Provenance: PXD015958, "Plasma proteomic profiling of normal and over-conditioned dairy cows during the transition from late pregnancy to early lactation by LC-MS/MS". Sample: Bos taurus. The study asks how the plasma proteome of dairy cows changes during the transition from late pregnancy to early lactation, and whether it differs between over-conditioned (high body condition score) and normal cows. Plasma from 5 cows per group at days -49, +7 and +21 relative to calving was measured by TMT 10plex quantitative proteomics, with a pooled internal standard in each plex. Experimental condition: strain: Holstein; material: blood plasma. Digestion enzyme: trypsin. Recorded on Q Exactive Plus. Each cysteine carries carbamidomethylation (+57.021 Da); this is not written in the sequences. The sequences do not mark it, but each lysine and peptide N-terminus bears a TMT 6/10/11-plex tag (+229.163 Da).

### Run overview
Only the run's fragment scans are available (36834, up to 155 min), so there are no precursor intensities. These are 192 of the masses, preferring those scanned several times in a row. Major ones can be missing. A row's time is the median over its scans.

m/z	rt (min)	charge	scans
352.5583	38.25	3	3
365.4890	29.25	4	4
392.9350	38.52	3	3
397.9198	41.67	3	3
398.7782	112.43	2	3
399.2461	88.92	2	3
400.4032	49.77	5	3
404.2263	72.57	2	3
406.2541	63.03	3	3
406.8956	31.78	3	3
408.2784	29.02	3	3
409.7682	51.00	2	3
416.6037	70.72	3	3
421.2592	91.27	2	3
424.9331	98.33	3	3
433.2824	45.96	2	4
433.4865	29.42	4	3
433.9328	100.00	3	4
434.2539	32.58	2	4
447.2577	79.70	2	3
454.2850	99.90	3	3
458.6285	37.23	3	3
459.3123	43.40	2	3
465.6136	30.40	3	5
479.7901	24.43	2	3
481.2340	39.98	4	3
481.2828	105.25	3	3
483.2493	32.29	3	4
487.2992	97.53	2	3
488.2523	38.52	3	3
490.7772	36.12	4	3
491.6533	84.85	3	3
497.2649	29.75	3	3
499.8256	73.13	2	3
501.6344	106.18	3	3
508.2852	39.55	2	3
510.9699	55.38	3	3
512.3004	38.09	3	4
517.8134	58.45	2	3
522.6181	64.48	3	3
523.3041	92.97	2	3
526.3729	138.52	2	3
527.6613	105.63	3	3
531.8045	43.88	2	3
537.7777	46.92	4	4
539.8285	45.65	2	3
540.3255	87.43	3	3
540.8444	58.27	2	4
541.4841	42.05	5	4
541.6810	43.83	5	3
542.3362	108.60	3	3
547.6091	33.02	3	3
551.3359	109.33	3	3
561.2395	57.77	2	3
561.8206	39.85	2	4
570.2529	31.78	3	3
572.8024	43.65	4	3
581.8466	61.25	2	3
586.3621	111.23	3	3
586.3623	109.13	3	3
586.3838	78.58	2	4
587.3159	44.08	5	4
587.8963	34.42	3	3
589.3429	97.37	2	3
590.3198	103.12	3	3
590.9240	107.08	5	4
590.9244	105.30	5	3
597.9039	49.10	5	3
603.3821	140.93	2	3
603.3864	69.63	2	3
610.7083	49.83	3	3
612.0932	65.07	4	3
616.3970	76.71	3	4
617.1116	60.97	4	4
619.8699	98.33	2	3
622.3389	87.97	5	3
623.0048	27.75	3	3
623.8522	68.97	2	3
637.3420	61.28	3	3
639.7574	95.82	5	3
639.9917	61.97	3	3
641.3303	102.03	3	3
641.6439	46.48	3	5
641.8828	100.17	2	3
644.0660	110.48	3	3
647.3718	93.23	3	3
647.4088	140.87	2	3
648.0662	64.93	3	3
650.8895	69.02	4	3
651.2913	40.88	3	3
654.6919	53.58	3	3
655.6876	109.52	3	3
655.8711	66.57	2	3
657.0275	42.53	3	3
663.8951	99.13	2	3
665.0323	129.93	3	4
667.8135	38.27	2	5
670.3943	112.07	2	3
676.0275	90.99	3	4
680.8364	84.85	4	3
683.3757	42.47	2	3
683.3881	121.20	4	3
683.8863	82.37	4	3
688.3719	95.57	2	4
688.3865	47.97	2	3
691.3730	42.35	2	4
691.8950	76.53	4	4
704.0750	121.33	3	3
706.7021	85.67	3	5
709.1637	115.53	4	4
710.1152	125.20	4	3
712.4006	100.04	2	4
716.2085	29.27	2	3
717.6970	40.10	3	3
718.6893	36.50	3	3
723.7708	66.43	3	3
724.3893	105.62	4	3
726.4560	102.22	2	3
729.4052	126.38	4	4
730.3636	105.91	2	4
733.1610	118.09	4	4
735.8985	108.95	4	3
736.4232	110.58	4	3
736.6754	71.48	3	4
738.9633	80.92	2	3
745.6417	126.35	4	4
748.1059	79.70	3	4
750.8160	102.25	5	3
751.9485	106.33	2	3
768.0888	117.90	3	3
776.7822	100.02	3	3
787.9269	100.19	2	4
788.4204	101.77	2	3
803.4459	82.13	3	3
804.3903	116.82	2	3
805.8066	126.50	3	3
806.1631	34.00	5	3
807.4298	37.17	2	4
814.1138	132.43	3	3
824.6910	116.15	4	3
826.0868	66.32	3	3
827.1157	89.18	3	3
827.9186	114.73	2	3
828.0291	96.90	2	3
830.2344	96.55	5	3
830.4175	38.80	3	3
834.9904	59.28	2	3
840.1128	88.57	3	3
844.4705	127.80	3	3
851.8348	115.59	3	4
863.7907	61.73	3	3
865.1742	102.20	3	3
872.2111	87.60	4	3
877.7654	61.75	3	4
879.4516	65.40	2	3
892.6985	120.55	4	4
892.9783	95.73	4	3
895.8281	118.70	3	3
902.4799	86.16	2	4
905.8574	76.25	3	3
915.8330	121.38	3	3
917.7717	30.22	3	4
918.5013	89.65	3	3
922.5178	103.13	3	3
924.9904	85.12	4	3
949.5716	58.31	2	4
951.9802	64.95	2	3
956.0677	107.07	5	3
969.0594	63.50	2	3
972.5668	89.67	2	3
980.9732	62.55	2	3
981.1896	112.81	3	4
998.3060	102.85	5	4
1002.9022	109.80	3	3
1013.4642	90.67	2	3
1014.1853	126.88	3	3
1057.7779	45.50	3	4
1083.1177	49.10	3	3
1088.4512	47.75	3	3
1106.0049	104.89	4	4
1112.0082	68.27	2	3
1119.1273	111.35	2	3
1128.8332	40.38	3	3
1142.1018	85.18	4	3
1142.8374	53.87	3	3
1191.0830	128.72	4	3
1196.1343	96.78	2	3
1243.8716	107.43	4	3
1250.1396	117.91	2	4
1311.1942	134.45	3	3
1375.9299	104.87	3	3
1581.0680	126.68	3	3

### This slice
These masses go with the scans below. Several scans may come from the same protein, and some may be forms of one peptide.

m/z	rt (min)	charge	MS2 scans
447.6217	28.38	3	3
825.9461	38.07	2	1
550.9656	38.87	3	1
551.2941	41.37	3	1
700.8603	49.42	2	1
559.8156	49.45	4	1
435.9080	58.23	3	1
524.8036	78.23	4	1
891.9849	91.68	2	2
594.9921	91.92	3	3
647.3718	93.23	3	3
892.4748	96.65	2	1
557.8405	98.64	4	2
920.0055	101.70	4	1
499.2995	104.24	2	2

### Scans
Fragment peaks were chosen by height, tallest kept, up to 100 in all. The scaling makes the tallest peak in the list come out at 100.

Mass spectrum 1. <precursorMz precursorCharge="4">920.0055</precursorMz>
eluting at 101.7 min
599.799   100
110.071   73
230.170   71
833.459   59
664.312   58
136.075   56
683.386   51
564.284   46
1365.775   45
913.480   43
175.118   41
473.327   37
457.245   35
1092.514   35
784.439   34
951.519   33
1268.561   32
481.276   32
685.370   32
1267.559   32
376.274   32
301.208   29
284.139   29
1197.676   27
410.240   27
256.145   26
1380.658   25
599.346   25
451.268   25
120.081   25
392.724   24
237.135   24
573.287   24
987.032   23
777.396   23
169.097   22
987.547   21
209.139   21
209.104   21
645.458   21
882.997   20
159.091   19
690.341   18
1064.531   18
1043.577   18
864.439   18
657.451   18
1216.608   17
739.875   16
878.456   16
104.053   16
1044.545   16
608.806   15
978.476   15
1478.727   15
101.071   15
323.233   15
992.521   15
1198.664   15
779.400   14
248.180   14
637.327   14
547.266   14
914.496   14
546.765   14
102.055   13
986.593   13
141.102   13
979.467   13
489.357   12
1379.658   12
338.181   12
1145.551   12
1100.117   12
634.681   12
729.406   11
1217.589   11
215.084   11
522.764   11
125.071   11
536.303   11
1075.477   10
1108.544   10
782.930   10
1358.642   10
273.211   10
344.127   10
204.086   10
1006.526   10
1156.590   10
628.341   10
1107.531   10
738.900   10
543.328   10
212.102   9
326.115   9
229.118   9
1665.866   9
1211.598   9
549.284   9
Peaks accounted for: y1 +R (175.118); y3 +LK (645.458); y3++ (323.233); y6 +PED (986.593); y8 +PN (1197.676); y8++ (599.346); y10 +PA (1365.775); y10++ (683.386); y12++ +AQ (782.930); y13++ +T (833.459); y14++ +V (882.997); y15++ +H (951.519); y15+++ (634.681); y16++ +A (987.032); y17++ +L (1043.577); y18++ +I (1100.117); b1 +A (301.208); b5 (685.370); b6 +V (784.439); b7 +E (913.480); b9 +MT (1145.551); b10 +A (1216.608); b11 +Y (1379.658); b12 +V (1478.727); b17++ (1006.526); b20++ +TAQ (1156.590); y11-NH3++ (738.900); a1 (273.211); imm. Q (101.071); imm. E (102.055); imm. M (104.053); imm. H (110.071); imm. Y (136.075); tag ion (230.170)
Rank 1: APSAEVEMTAYVILAHVTAQPAPNPEDLKR, probability 90%
Likely interfering peptide: DGFDISNNPWICDQNLADLYR [z=3] - y2 (338.181); y3 (451.268); b3 (549.284); y5 (637.327); b4 (664.312); b5 (777.396); b7 (978.476); b8 (1092.514); y9 (1107.531); y11 (1380.658)

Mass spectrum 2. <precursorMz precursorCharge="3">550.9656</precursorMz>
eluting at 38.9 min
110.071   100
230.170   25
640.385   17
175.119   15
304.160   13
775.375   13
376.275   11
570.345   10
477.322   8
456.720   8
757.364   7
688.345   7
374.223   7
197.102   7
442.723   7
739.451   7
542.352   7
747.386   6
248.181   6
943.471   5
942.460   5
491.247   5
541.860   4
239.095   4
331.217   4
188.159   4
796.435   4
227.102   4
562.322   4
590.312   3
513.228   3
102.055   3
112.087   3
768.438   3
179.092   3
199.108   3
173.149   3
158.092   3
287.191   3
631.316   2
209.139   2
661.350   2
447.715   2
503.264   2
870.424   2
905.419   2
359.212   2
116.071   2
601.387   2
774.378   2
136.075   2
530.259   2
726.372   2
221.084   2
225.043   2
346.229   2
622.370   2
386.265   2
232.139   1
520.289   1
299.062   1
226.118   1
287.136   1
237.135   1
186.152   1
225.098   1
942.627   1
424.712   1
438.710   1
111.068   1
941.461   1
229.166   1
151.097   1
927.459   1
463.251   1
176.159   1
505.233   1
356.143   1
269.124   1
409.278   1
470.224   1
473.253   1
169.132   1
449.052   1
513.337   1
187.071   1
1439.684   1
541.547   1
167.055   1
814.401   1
Peaks accounted for: y1 +K (376.275); y2 +T (477.322); y3 +Y (640.385); y4 +V (739.451); b1 +E (359.212); b3 +GS (503.264); b4 +Q (631.316); b5 +G (688.345); b6 +S (775.375); b7++ +H (456.720); y3-H2O (622.370); b6-H2O (757.364); b7-H2O++ (447.715); a1 (331.217); a6 (747.386); internal SH-CO (197.102); internal HV-CO (209.139); internal SH (225.098); internal HV (237.135); imm. E (102.055); imm. H (110.071); imm. Y (136.075); tag ion (230.170)
Rank 1: EGSQGSHVYTK, probability 99%

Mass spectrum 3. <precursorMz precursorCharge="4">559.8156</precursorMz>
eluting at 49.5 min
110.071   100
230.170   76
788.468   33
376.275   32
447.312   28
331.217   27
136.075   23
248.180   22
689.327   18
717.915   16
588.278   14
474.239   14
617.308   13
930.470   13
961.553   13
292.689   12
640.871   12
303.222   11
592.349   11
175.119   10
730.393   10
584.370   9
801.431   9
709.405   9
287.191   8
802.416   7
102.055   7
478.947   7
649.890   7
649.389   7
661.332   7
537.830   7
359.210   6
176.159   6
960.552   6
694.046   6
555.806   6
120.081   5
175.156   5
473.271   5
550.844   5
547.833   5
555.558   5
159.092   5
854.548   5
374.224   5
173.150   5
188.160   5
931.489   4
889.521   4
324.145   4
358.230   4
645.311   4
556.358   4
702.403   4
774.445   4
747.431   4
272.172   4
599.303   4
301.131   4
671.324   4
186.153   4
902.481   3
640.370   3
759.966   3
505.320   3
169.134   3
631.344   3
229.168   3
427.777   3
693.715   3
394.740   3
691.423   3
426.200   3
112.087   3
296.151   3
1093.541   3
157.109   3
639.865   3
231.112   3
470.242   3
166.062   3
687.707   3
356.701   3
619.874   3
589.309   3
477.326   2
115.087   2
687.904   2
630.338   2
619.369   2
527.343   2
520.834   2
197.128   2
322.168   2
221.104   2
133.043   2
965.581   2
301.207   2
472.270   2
Peaks accounted for: y1 +R (175.119); y2 +P (272.172); y5 +PQK (854.548); y5++ (427.777); y7++ +TR (556.358); y8++ +W (649.389); y9++ +H (717.915); y9+++ (478.947); y10++ +I (774.445); b1 +E (359.210); b2 +D (474.239); b3 +N (588.278); b4 +T (689.327); b5 +I (802.416); b6++ +H (470.242); y1-H2O (157.109); y7-NH3++ (547.833); y8-H2O++ (640.370); y8-NH3++ (640.871); y9-NH3++ (709.405); b4-H2O (671.324); a1 (331.217); a4 (661.332); p-NH3++++ (555.558); imm. E (102.055); imm. H (110.071); imm. R-NH3 (112.087); imm. W (159.092); tag ion (230.170); p-NH3++++ 13C (555.806); y8++ 13C (649.890)
Rank 1: EDNTIHWTRPQKPR, probability 99%
Likely interfering peptide: EGGGSLAEYHAK [z=3] - y1 (376.275); y2 (447.312); y3 (584.370); b5 (617.308); b6 (730.393); y4 (747.431); b7 (801.431); b8 (930.470); b9 (1093.541)

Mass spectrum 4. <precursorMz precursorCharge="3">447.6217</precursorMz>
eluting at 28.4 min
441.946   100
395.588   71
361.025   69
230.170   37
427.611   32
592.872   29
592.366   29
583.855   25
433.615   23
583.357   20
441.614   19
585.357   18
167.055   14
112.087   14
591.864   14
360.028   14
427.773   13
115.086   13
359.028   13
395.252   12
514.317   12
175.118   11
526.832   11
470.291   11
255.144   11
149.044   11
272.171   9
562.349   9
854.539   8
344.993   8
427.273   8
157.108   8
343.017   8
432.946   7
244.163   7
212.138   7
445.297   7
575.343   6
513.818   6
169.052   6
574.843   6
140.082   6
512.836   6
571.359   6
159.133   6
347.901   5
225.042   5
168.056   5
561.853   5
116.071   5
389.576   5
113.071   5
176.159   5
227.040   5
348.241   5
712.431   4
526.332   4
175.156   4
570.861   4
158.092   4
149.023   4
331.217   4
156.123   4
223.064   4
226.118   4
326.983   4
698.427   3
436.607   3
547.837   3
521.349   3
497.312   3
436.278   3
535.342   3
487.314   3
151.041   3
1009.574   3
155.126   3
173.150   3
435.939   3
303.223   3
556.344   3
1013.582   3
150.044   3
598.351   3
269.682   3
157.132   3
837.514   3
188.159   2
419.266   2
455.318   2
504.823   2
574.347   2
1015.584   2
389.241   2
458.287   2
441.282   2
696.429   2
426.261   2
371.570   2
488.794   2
Against scan 3, the neutral mass is about 895.39 Da lighter. Recurring here: that scan's y1, y2, y5 and y5++.
Peaks accounted for: y1 +R (175.118); y2 +P (272.171); y5 +PQK (854.539); y5++ (427.773); b1 +T (331.217); b2 +R (487.314); b2++ (244.163); b4 +PQ (712.431); b5++ +K (535.342); y1-H2O (157.108); y1-NH3 (158.092); y2-NH3 (255.144); y5-NH3 (837.514); y6-NH3++ (497.312); b2-NH3 (470.291); b5-NH3++ (526.832); a1 (303.223); p-H2O+++ (441.614); p-NH3+++ (441.946); imm. R-NH3 (112.087); tag ion (230.170)
Rank 1: TRPQKPR, probability 55% / none of these, probability 45%

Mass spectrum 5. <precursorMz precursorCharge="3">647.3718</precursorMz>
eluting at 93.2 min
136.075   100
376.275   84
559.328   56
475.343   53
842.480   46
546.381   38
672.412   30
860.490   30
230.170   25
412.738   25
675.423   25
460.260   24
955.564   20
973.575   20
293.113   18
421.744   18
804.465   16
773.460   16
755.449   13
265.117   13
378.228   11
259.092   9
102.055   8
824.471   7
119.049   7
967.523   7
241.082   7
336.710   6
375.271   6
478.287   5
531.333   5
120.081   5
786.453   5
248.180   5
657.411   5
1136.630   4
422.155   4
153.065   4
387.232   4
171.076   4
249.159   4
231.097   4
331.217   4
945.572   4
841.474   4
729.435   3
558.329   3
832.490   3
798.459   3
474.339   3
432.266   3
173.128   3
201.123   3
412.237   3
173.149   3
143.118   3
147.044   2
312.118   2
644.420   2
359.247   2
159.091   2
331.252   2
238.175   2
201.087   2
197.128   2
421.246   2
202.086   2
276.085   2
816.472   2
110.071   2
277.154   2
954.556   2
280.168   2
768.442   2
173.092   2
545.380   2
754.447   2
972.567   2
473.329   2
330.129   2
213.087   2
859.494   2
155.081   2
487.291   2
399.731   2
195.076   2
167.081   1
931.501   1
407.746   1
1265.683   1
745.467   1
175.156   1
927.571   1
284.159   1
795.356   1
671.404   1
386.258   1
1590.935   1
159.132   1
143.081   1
Peaks accounted for: y1 +K (376.275); y2 +V (475.343); y2++ (238.175); y3 +A (546.381); y4 +E (675.423); y5 +E (804.465); y6 +Y (967.523); b1 +T (331.217); b2 +E (460.260); b3 +V (559.328); b4 +L (672.412); b5 +T (773.460); b6 +S (860.490); b7 +L (973.575); b8 +Y (1136.630); b9 +E (1265.683); y1-NH3 (359.247); y4-H2O (657.411); y5-H2O (786.453); b5-H2O (755.449); b6-H2O (842.480); b7-H2O (955.564); a2 (432.266); a3 (531.333); a4 (644.420); a5 (745.467); internal EA-CO (173.092); internal SL-CO (173.128); internal EA (201.087); internal SL (201.123); internal EE-CO (231.097); internal EE-H2O (241.082); internal LY-CO (249.159); internal EE (259.092); internal YE-CO (265.117); internal LY (277.154); internal YE (293.113); internal EEA-H2O (312.118); internal EEA (330.129); internal YEE (422.155); imm. E (102.055); imm. Y (136.075); tag ion (230.170)
Rank 1: TEVLTSLYEEAVK, probability 99%

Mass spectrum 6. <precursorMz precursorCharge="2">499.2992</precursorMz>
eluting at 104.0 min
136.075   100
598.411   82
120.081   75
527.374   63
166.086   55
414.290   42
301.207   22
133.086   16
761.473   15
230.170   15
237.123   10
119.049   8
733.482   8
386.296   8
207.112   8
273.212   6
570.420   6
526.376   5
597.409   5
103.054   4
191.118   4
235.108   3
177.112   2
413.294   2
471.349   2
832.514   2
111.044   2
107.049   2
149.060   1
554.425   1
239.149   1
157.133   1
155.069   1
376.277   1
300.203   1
Peaks accounted for: y1 +F (166.086); y2 +A (237.123); b1 +A (301.207); b2 +L (414.290); b3 +L (527.374); b4 +A (598.411); b5 +Y (761.473); b6 +A (832.514); a1 (273.212); a2 (386.296); a4 (570.420); a5 (733.482); internal AY-CO (207.112); internal AY (235.108); imm. F (120.081); imm. Y (136.075); tag ion (230.170)
Rank 1: ALLAYAF, probability 98%

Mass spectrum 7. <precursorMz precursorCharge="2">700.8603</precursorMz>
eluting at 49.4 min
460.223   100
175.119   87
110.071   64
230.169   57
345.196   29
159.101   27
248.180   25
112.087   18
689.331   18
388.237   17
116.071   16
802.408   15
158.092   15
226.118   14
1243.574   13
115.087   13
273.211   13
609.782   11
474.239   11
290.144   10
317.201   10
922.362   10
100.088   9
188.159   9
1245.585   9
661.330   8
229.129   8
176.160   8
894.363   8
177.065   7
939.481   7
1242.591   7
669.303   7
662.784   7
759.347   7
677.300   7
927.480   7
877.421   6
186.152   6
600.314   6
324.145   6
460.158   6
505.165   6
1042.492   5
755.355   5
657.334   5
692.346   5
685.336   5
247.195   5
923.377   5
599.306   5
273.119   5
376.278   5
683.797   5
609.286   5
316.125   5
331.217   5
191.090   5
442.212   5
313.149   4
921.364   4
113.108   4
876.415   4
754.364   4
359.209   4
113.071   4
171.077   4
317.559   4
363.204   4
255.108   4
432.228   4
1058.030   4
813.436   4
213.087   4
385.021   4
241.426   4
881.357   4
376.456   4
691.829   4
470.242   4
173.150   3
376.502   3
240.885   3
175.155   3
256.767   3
Compared with scan 3, the neutral mass is about 835.53 Da lighter. Shared peaks include scan 3's b1, b2, b4, b5, b6++ and y1.
Peaks accounted for: y1 +R (175.119); y4 +HWT (599.306); y6 +TI (813.436); y7 +N (927.480); y8 +D (1042.492); b1 +E (359.209); b2 +D (474.239); b4 +NT (689.331); b5 +I (802.408); b6 +H (939.481); b6++ (470.242); y1-NH3 (158.092); a1 (331.217); p-NH3++ (692.346); imm. H (110.071); imm. R-NH3 (112.087); tag ion (230.169)
Rank 1: EDNTIHWTR, probability 99%

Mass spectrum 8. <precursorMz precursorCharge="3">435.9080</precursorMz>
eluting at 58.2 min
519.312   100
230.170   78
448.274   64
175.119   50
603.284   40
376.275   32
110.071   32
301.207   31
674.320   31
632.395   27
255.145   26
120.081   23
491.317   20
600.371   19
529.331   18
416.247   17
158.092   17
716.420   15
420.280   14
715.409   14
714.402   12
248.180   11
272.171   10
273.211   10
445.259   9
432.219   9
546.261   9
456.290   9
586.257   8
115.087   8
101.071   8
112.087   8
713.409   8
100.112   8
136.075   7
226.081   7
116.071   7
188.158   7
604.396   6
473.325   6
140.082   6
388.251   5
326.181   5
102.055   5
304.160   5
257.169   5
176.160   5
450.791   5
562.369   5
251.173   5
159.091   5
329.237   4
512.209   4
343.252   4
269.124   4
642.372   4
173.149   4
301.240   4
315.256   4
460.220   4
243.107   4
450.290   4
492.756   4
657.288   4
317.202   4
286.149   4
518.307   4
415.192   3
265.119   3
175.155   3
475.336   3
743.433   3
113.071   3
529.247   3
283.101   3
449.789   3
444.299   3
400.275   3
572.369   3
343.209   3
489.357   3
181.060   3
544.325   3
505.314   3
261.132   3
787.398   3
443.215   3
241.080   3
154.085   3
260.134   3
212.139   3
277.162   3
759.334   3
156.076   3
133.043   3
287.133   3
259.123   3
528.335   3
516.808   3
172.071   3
Peaks accounted for: y1 +R (175.119); y2 +E (304.160); y3 +Q (432.219); y4 +N (546.261); y5 +G (603.284); y6 +A (674.320); y7 +L (787.398); b1 +A (301.207); b2 +F (448.274); b3 +A (519.312); b4 +L (632.395); y1-NH3 (158.092); y2-H2O (286.149); y2-NH3 (287.133); y3-NH3 (415.192); y4-NH3++ (265.119); y5-NH3 (586.257); y6-NH3 (657.288); a1 (273.211); a2 (420.280); a3 (491.317); a4 (604.396); internal GN (172.071); internal NQ (243.107); imm. Q (101.071); imm. E (102.055); imm. R-NH3 (112.087); imm. F (120.081); tag ion (230.170)
Rank 1: AFALAGNQER, probability 99%

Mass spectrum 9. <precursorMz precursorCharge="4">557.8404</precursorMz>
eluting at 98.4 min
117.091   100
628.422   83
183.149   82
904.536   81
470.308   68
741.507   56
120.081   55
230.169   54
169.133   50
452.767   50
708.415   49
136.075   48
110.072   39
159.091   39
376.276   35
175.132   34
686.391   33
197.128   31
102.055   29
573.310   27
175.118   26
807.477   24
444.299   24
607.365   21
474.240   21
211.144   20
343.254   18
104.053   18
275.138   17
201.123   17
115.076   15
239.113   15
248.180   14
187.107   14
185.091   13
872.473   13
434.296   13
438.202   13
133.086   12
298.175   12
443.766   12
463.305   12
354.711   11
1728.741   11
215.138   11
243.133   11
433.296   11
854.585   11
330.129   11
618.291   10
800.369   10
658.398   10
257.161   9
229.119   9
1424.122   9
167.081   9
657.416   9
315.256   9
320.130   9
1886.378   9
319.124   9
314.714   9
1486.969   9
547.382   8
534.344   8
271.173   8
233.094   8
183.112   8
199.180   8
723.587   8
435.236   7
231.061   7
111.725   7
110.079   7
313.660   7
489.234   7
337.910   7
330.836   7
Peaks accounted for: y1 +R (175.118); y4 +PVV (470.308); y5 +H (607.365); y6 +T (708.415); y6++ (354.711); y7 +V (807.477); y8 +P (904.536); y8++ (452.767); b1 +I (343.254); b2 +T (444.299); b4 +IA (628.422); b5 +L (741.507); b6 +L (854.585); y2-NH3 (257.161); y8-H2O++ (443.766); a1 (315.256); internal PVT (298.175); internal PVTH (435.236); imm. E (102.055); imm. M (104.053); imm. H (110.072); tag ion (230.169)
Rank 1: ITIALLEMPLPVTHPVVR, probability 99%

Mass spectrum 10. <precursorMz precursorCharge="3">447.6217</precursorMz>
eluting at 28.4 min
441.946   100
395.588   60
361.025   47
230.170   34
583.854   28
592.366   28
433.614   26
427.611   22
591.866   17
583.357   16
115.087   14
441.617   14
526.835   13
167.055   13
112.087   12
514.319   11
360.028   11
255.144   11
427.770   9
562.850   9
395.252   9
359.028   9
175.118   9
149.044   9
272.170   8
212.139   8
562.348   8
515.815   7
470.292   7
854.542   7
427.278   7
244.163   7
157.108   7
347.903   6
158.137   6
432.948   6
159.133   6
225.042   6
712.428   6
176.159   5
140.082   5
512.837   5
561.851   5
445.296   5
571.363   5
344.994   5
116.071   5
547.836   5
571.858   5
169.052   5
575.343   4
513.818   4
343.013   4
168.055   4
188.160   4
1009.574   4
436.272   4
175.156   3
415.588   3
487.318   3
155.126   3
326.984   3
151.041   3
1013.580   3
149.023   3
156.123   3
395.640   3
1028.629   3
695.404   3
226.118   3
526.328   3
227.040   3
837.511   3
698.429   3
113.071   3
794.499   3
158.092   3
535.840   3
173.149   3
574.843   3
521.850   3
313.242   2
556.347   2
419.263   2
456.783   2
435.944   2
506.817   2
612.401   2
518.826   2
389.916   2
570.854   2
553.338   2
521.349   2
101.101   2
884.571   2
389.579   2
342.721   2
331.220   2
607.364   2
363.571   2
Compared with scan 3, this peptide measures about 895.39 Da lighter. Shared peaks include that scan's y1, y2, y5 and y5++.
Peaks accounted for: y1 +R (175.118); y2 +P (272.170); y5 +PQK (854.542); y5++ (427.770); b1 +T (331.220); b2 +R (487.318); b2++ (244.163); b4 +PQ (712.428); y1-H2O (157.108); y1-NH3 (158.092); y2-NH3 (255.144); y3-NH3 (612.401); y5-NH3 (837.511); y5-NH3++ (419.263); b2-NH3 (470.292); b4-NH3 (695.404); b5-NH3++ (526.835); p-H2O+++ (441.617); p-NH3+++ (441.946); imm. R-NH3 (112.087); tag ion (230.170)
Rank 1: TRPQKPR, probability 60% / none of these, probability 40%

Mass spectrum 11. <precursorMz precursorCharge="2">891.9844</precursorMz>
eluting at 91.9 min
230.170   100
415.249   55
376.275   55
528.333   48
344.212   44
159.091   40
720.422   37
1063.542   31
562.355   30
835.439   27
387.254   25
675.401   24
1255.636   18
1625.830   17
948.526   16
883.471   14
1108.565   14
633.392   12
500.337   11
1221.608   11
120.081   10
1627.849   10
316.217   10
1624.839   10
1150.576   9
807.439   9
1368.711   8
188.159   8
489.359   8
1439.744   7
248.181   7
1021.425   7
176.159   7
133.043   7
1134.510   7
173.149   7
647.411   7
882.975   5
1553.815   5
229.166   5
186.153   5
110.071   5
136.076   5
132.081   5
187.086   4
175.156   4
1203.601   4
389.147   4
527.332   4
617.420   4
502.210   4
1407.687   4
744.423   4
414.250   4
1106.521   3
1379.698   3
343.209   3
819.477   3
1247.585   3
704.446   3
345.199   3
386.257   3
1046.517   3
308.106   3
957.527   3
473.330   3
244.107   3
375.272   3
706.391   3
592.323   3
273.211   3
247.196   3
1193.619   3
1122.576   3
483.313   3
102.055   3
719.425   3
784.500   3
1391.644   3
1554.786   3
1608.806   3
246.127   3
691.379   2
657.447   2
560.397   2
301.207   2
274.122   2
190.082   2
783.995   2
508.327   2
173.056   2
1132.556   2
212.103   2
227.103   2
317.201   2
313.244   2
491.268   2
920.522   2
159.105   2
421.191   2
Peaks accounted for: y1 +K (376.275); y2 +W (562.355); y3 +A (633.392); y4 +S (720.422); y7 +CLD (1108.565); y8 +F (1255.636); y9 +L (1368.711); y10 +A (1439.744); b1 +N (344.212); b2 +A (415.249); b3 +L (528.333); b4 +F (675.401); b5 +C (835.439); b7 +LD (1063.542); b8 +S (1150.576); b9 +A (1221.608); b10 +W (1407.687); b7-NH3 (1046.517); b8-H2O (1132.556); b9-H2O (1203.601); a1 (316.217); a2 (387.254); a3 (500.337); a4 (647.411); a5 (807.439); a8 (1122.576); a9 (1193.619); a10 (1379.698); p-H2O++ (882.975); p-NH3++ (883.471); internal CL-CO (246.127); internal CL (274.122); internal FC (308.106); internal CLD (389.147); internal LFC (421.191); imm. F (120.081); imm. C(cam) (133.043); imm. W (159.091); tag ion (230.170)
Rank 1: NALFCLDSAWK, probability 99%

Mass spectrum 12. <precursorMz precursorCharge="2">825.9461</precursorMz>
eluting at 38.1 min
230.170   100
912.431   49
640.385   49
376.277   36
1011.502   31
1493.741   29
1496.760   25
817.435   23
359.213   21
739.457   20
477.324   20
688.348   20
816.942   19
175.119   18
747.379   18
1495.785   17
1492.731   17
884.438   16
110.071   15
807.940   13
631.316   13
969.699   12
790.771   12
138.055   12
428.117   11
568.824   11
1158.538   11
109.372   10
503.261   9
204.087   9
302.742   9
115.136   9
Same neutral mass as scan 2, in a different charge state. Shared peaks include scan 2's b1, b3, b4, b5, y1, y2, y3 and y4.
Peaks accounted for: y1 +K (376.277); y2 +T (477.324); y3 +Y (640.385); y4 +V (739.457); b1 +E (359.213); b3 +GS (503.261); b4 +Q (631.316); b5 +G (688.348); b7 +SH (912.431); b8 +V (1011.502); a7 (884.438); p-H2O++ (816.942); p-NH3++ (817.435); imm. H (110.071); tag ion (230.170)
Rank 1: EGSQGSHVYTK, probability 99%

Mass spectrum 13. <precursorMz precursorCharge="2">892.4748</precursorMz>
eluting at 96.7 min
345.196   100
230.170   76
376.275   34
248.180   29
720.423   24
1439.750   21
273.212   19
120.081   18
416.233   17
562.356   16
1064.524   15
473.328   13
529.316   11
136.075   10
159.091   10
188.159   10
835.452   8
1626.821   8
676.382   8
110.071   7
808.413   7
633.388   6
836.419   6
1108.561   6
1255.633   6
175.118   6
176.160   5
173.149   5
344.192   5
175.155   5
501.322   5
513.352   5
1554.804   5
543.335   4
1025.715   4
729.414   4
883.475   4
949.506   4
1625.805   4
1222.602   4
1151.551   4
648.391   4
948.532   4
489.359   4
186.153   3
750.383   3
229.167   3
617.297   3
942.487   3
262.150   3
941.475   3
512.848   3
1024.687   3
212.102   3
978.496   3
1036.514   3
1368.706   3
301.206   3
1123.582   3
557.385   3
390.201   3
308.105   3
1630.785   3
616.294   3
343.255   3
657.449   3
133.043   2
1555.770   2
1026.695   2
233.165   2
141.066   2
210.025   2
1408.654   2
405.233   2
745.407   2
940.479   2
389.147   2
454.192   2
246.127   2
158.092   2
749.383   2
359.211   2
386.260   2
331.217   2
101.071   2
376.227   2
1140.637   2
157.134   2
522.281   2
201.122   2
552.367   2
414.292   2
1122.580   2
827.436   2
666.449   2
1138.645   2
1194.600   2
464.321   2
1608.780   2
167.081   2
Relative to scan 11, the neutral mass is about 0.98 Da heavier. The peaks in common include scan 11's y1, y2, y3, y4, y7, y8, y9 and y10. Moved by the same mass: that scan's b1 to 345.196, b2 to 416.233, b3 to 529.316, b4 to 676.382, b5 to 836.419.
Peaks accounted for: y1 +K (376.275); y2 +W (562.356); y3 +A (633.388); y4 +S (720.423); y5 +D (835.452); y6 +L (948.532); y7 +C (1108.561); y8 +F (1255.633); y9 +L (1368.706); y10 +A (1439.750); b1 +N[Deamidated] (345.196); b2 +A (416.233); b3 +L (529.316); b4 +F (676.382); b5 +C (836.419); b6 +L (949.506); b7 +D (1064.524); b8 +S (1151.551); b9 +A (1222.602); b10 +W (1408.654); a3 (501.322); a4 (648.391); a9 (1194.600); p-H2O++ (883.475); internal FC (308.105); internal CLD (389.147); imm. F (120.081); imm. C(cam) (133.043); imm. W (159.091); tag ion (230.170)
Rank 1: N[Deamidated]ALFCLDSAWK, probability 99%

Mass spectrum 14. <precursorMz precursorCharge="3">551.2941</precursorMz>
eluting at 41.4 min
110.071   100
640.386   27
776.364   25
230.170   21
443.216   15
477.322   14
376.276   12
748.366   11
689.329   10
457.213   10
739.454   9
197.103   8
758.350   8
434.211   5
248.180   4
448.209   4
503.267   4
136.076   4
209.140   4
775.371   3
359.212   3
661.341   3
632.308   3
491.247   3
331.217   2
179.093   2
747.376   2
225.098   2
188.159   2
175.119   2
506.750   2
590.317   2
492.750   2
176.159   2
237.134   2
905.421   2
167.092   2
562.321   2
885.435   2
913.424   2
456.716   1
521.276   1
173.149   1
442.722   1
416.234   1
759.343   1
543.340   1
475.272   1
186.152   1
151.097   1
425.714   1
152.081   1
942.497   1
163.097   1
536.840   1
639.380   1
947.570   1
Against scan 12, the neutral mass is about 0.98 Da heavier. Shared peaks include scan 12's b1, b3, y1, y2, y3 and y4. Shifted by that mass: scan 12's b4 to 632.308, b5 to 689.329, b7 to 913.424.
Peaks accounted for: y1 +K (376.276); y2 +T (477.322); y3 +Y (640.386); y4 +V (739.454); b1 +E (359.212); b2 +G (416.234); b3 +S (503.267); b4 +Q[Deamidated] (632.308); b5 +G (689.329); b6 +S (776.364); b7 +H (913.424); b7++ (457.213); b8++ +V (506.750); b6-H2O (758.350); b7-H2O++ (448.209); a1 (331.217); a3 (475.272); a6 (748.366); internal SH-CO (197.103); internal HV-CO (209.140); internal SH (225.098); internal HV (237.134); imm. H (110.071); imm. Y (136.076); tag ion (230.170)
Rank 1: EGSQ[Deamidated]GSHVYTK, probability 99%

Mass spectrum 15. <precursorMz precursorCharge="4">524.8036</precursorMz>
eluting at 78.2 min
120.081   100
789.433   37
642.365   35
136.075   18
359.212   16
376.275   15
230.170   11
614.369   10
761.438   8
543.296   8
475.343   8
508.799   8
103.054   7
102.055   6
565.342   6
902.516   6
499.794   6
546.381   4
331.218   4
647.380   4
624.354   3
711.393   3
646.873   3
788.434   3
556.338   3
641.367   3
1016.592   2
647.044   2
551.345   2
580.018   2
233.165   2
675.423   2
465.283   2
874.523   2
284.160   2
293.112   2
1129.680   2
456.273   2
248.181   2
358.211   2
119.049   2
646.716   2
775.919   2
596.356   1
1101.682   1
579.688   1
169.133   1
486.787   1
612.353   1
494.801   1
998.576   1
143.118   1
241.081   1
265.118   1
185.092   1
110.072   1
Compared with scan 5, the neutral mass is about 156.09 Da heavier. Recurring here: that scan's y1, y2, y3 and y4. Moved by the same mass: that scan's b6 to 1016.592 (b7 here), b7 to 1129.680 (b8 here).
Peaks accounted for: y1 +K (376.275); y2 +V (475.343); y3 +A (546.381); y4 +E (675.423); b6++ (465.283); b7 +S (1016.592); b7++ (508.799); b8 +L (1129.680); b8++ (565.342); b9++ +Y (646.873); b10++ +E (711.393); b11++ +E (775.919); b7-H2O (998.576); b7-H2O++ (499.794); b8-H2O++ (556.338); a8 (1101.682); imm. E (102.055); imm. Y (136.075); tag ion (230.170); b9++ 13C (647.380)
Rank 1: RTEVLTSLYEEAVK, probability 98%

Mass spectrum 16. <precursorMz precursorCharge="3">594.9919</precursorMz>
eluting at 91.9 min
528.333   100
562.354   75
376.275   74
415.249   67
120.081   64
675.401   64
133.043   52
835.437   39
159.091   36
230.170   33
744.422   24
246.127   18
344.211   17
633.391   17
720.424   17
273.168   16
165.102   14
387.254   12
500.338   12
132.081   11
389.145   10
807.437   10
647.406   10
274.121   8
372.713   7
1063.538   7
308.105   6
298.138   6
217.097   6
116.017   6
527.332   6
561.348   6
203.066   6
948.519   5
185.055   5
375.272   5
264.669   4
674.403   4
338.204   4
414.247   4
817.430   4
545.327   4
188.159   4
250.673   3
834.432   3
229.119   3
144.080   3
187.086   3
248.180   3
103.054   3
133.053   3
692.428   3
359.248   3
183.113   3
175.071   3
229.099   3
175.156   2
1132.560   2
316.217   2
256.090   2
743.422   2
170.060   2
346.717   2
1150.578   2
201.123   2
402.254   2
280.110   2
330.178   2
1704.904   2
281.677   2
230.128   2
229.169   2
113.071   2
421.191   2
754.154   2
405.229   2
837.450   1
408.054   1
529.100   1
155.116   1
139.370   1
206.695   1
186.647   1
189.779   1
Same neutral mass as scan 11, at another charge and at about the same time. The peaks in common include that scan's b4, b5, b7, b8, y1, y2, y3 and y4.
Peaks accounted for: y1 +K (376.275); y2 +W (562.354); y2++ (281.677); y3 +A (633.391); y4 +S (720.424); b1 +N (344.211); b2 +A (415.249); b3 +L (528.333); b4 +F (675.401); b5 +C (835.437); b6 +L (948.519); b7 +D (1063.538); b8 +S (1150.578); y1-NH3 (359.248); y2-NH3 (545.327); y2-NH3++ (273.168); b5-H2O (817.430); b8-H2O (1132.560); a1 (316.217); a2 (387.254); a3 (500.338); a4 (647.406); a5 (807.437); internal DS-CO (175.071); internal DS-H2O (185.055); internal LD-CO (201.123); internal DS (203.066); internal LD (229.119); internal CL-CO (246.127); internal CL (274.121); internal FC-CO (280.110); internal FC (308.105); internal CLD (389.145); internal LFC (421.191); imm. F (120.081); imm. C(cam) (133.043); imm. W (159.091); tag ion (230.170)
Rank 1: NALFCLDSAWK, probability 99%

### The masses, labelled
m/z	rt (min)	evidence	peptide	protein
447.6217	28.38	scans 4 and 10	TRPQKPR (uncertain)	A2M, if the peptide is right
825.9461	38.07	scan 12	EGSQGSHVYTK	A2M
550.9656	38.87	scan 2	EGSQGSHVYTK	A2M
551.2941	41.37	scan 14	EGSQ[Deamidated]GSHVYTK	A2M
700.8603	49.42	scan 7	EDNTIHWTR	A2M
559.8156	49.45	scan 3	EDNTIHWTRPQKPR	A2M
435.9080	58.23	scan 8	AFALAGNQER	A2M
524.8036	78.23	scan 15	RTEVLTSLYEEAVK	A2M
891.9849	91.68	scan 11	NALFCLDSAWK	A2M
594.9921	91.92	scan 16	NALFCLDSAWK	A2M
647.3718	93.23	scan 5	TEVLTSLYEEAVK	A2M
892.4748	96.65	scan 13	N[Deamidated]ALFCLDSAWK	A2M
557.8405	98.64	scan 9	ITIALLEMPLPVTHPVVR	A2M
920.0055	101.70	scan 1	APSAEVEMTAYVILAHVTAQPAPNPEDLKR	A2M
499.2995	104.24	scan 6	ALLAYAF	A2M

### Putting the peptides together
- Scans 1, 2, 3, 5, 6, 7, 8, 9, 11, 12, 13, 14, 15 and 16: 10 peptides of Alpha-2-macroglobulin (A2M, Q7SIH1). These scans cover residues 1142-1170, 1174-1227 and 1238-1267 of its 1510 residues. Scans 4 and 10 may belong here too.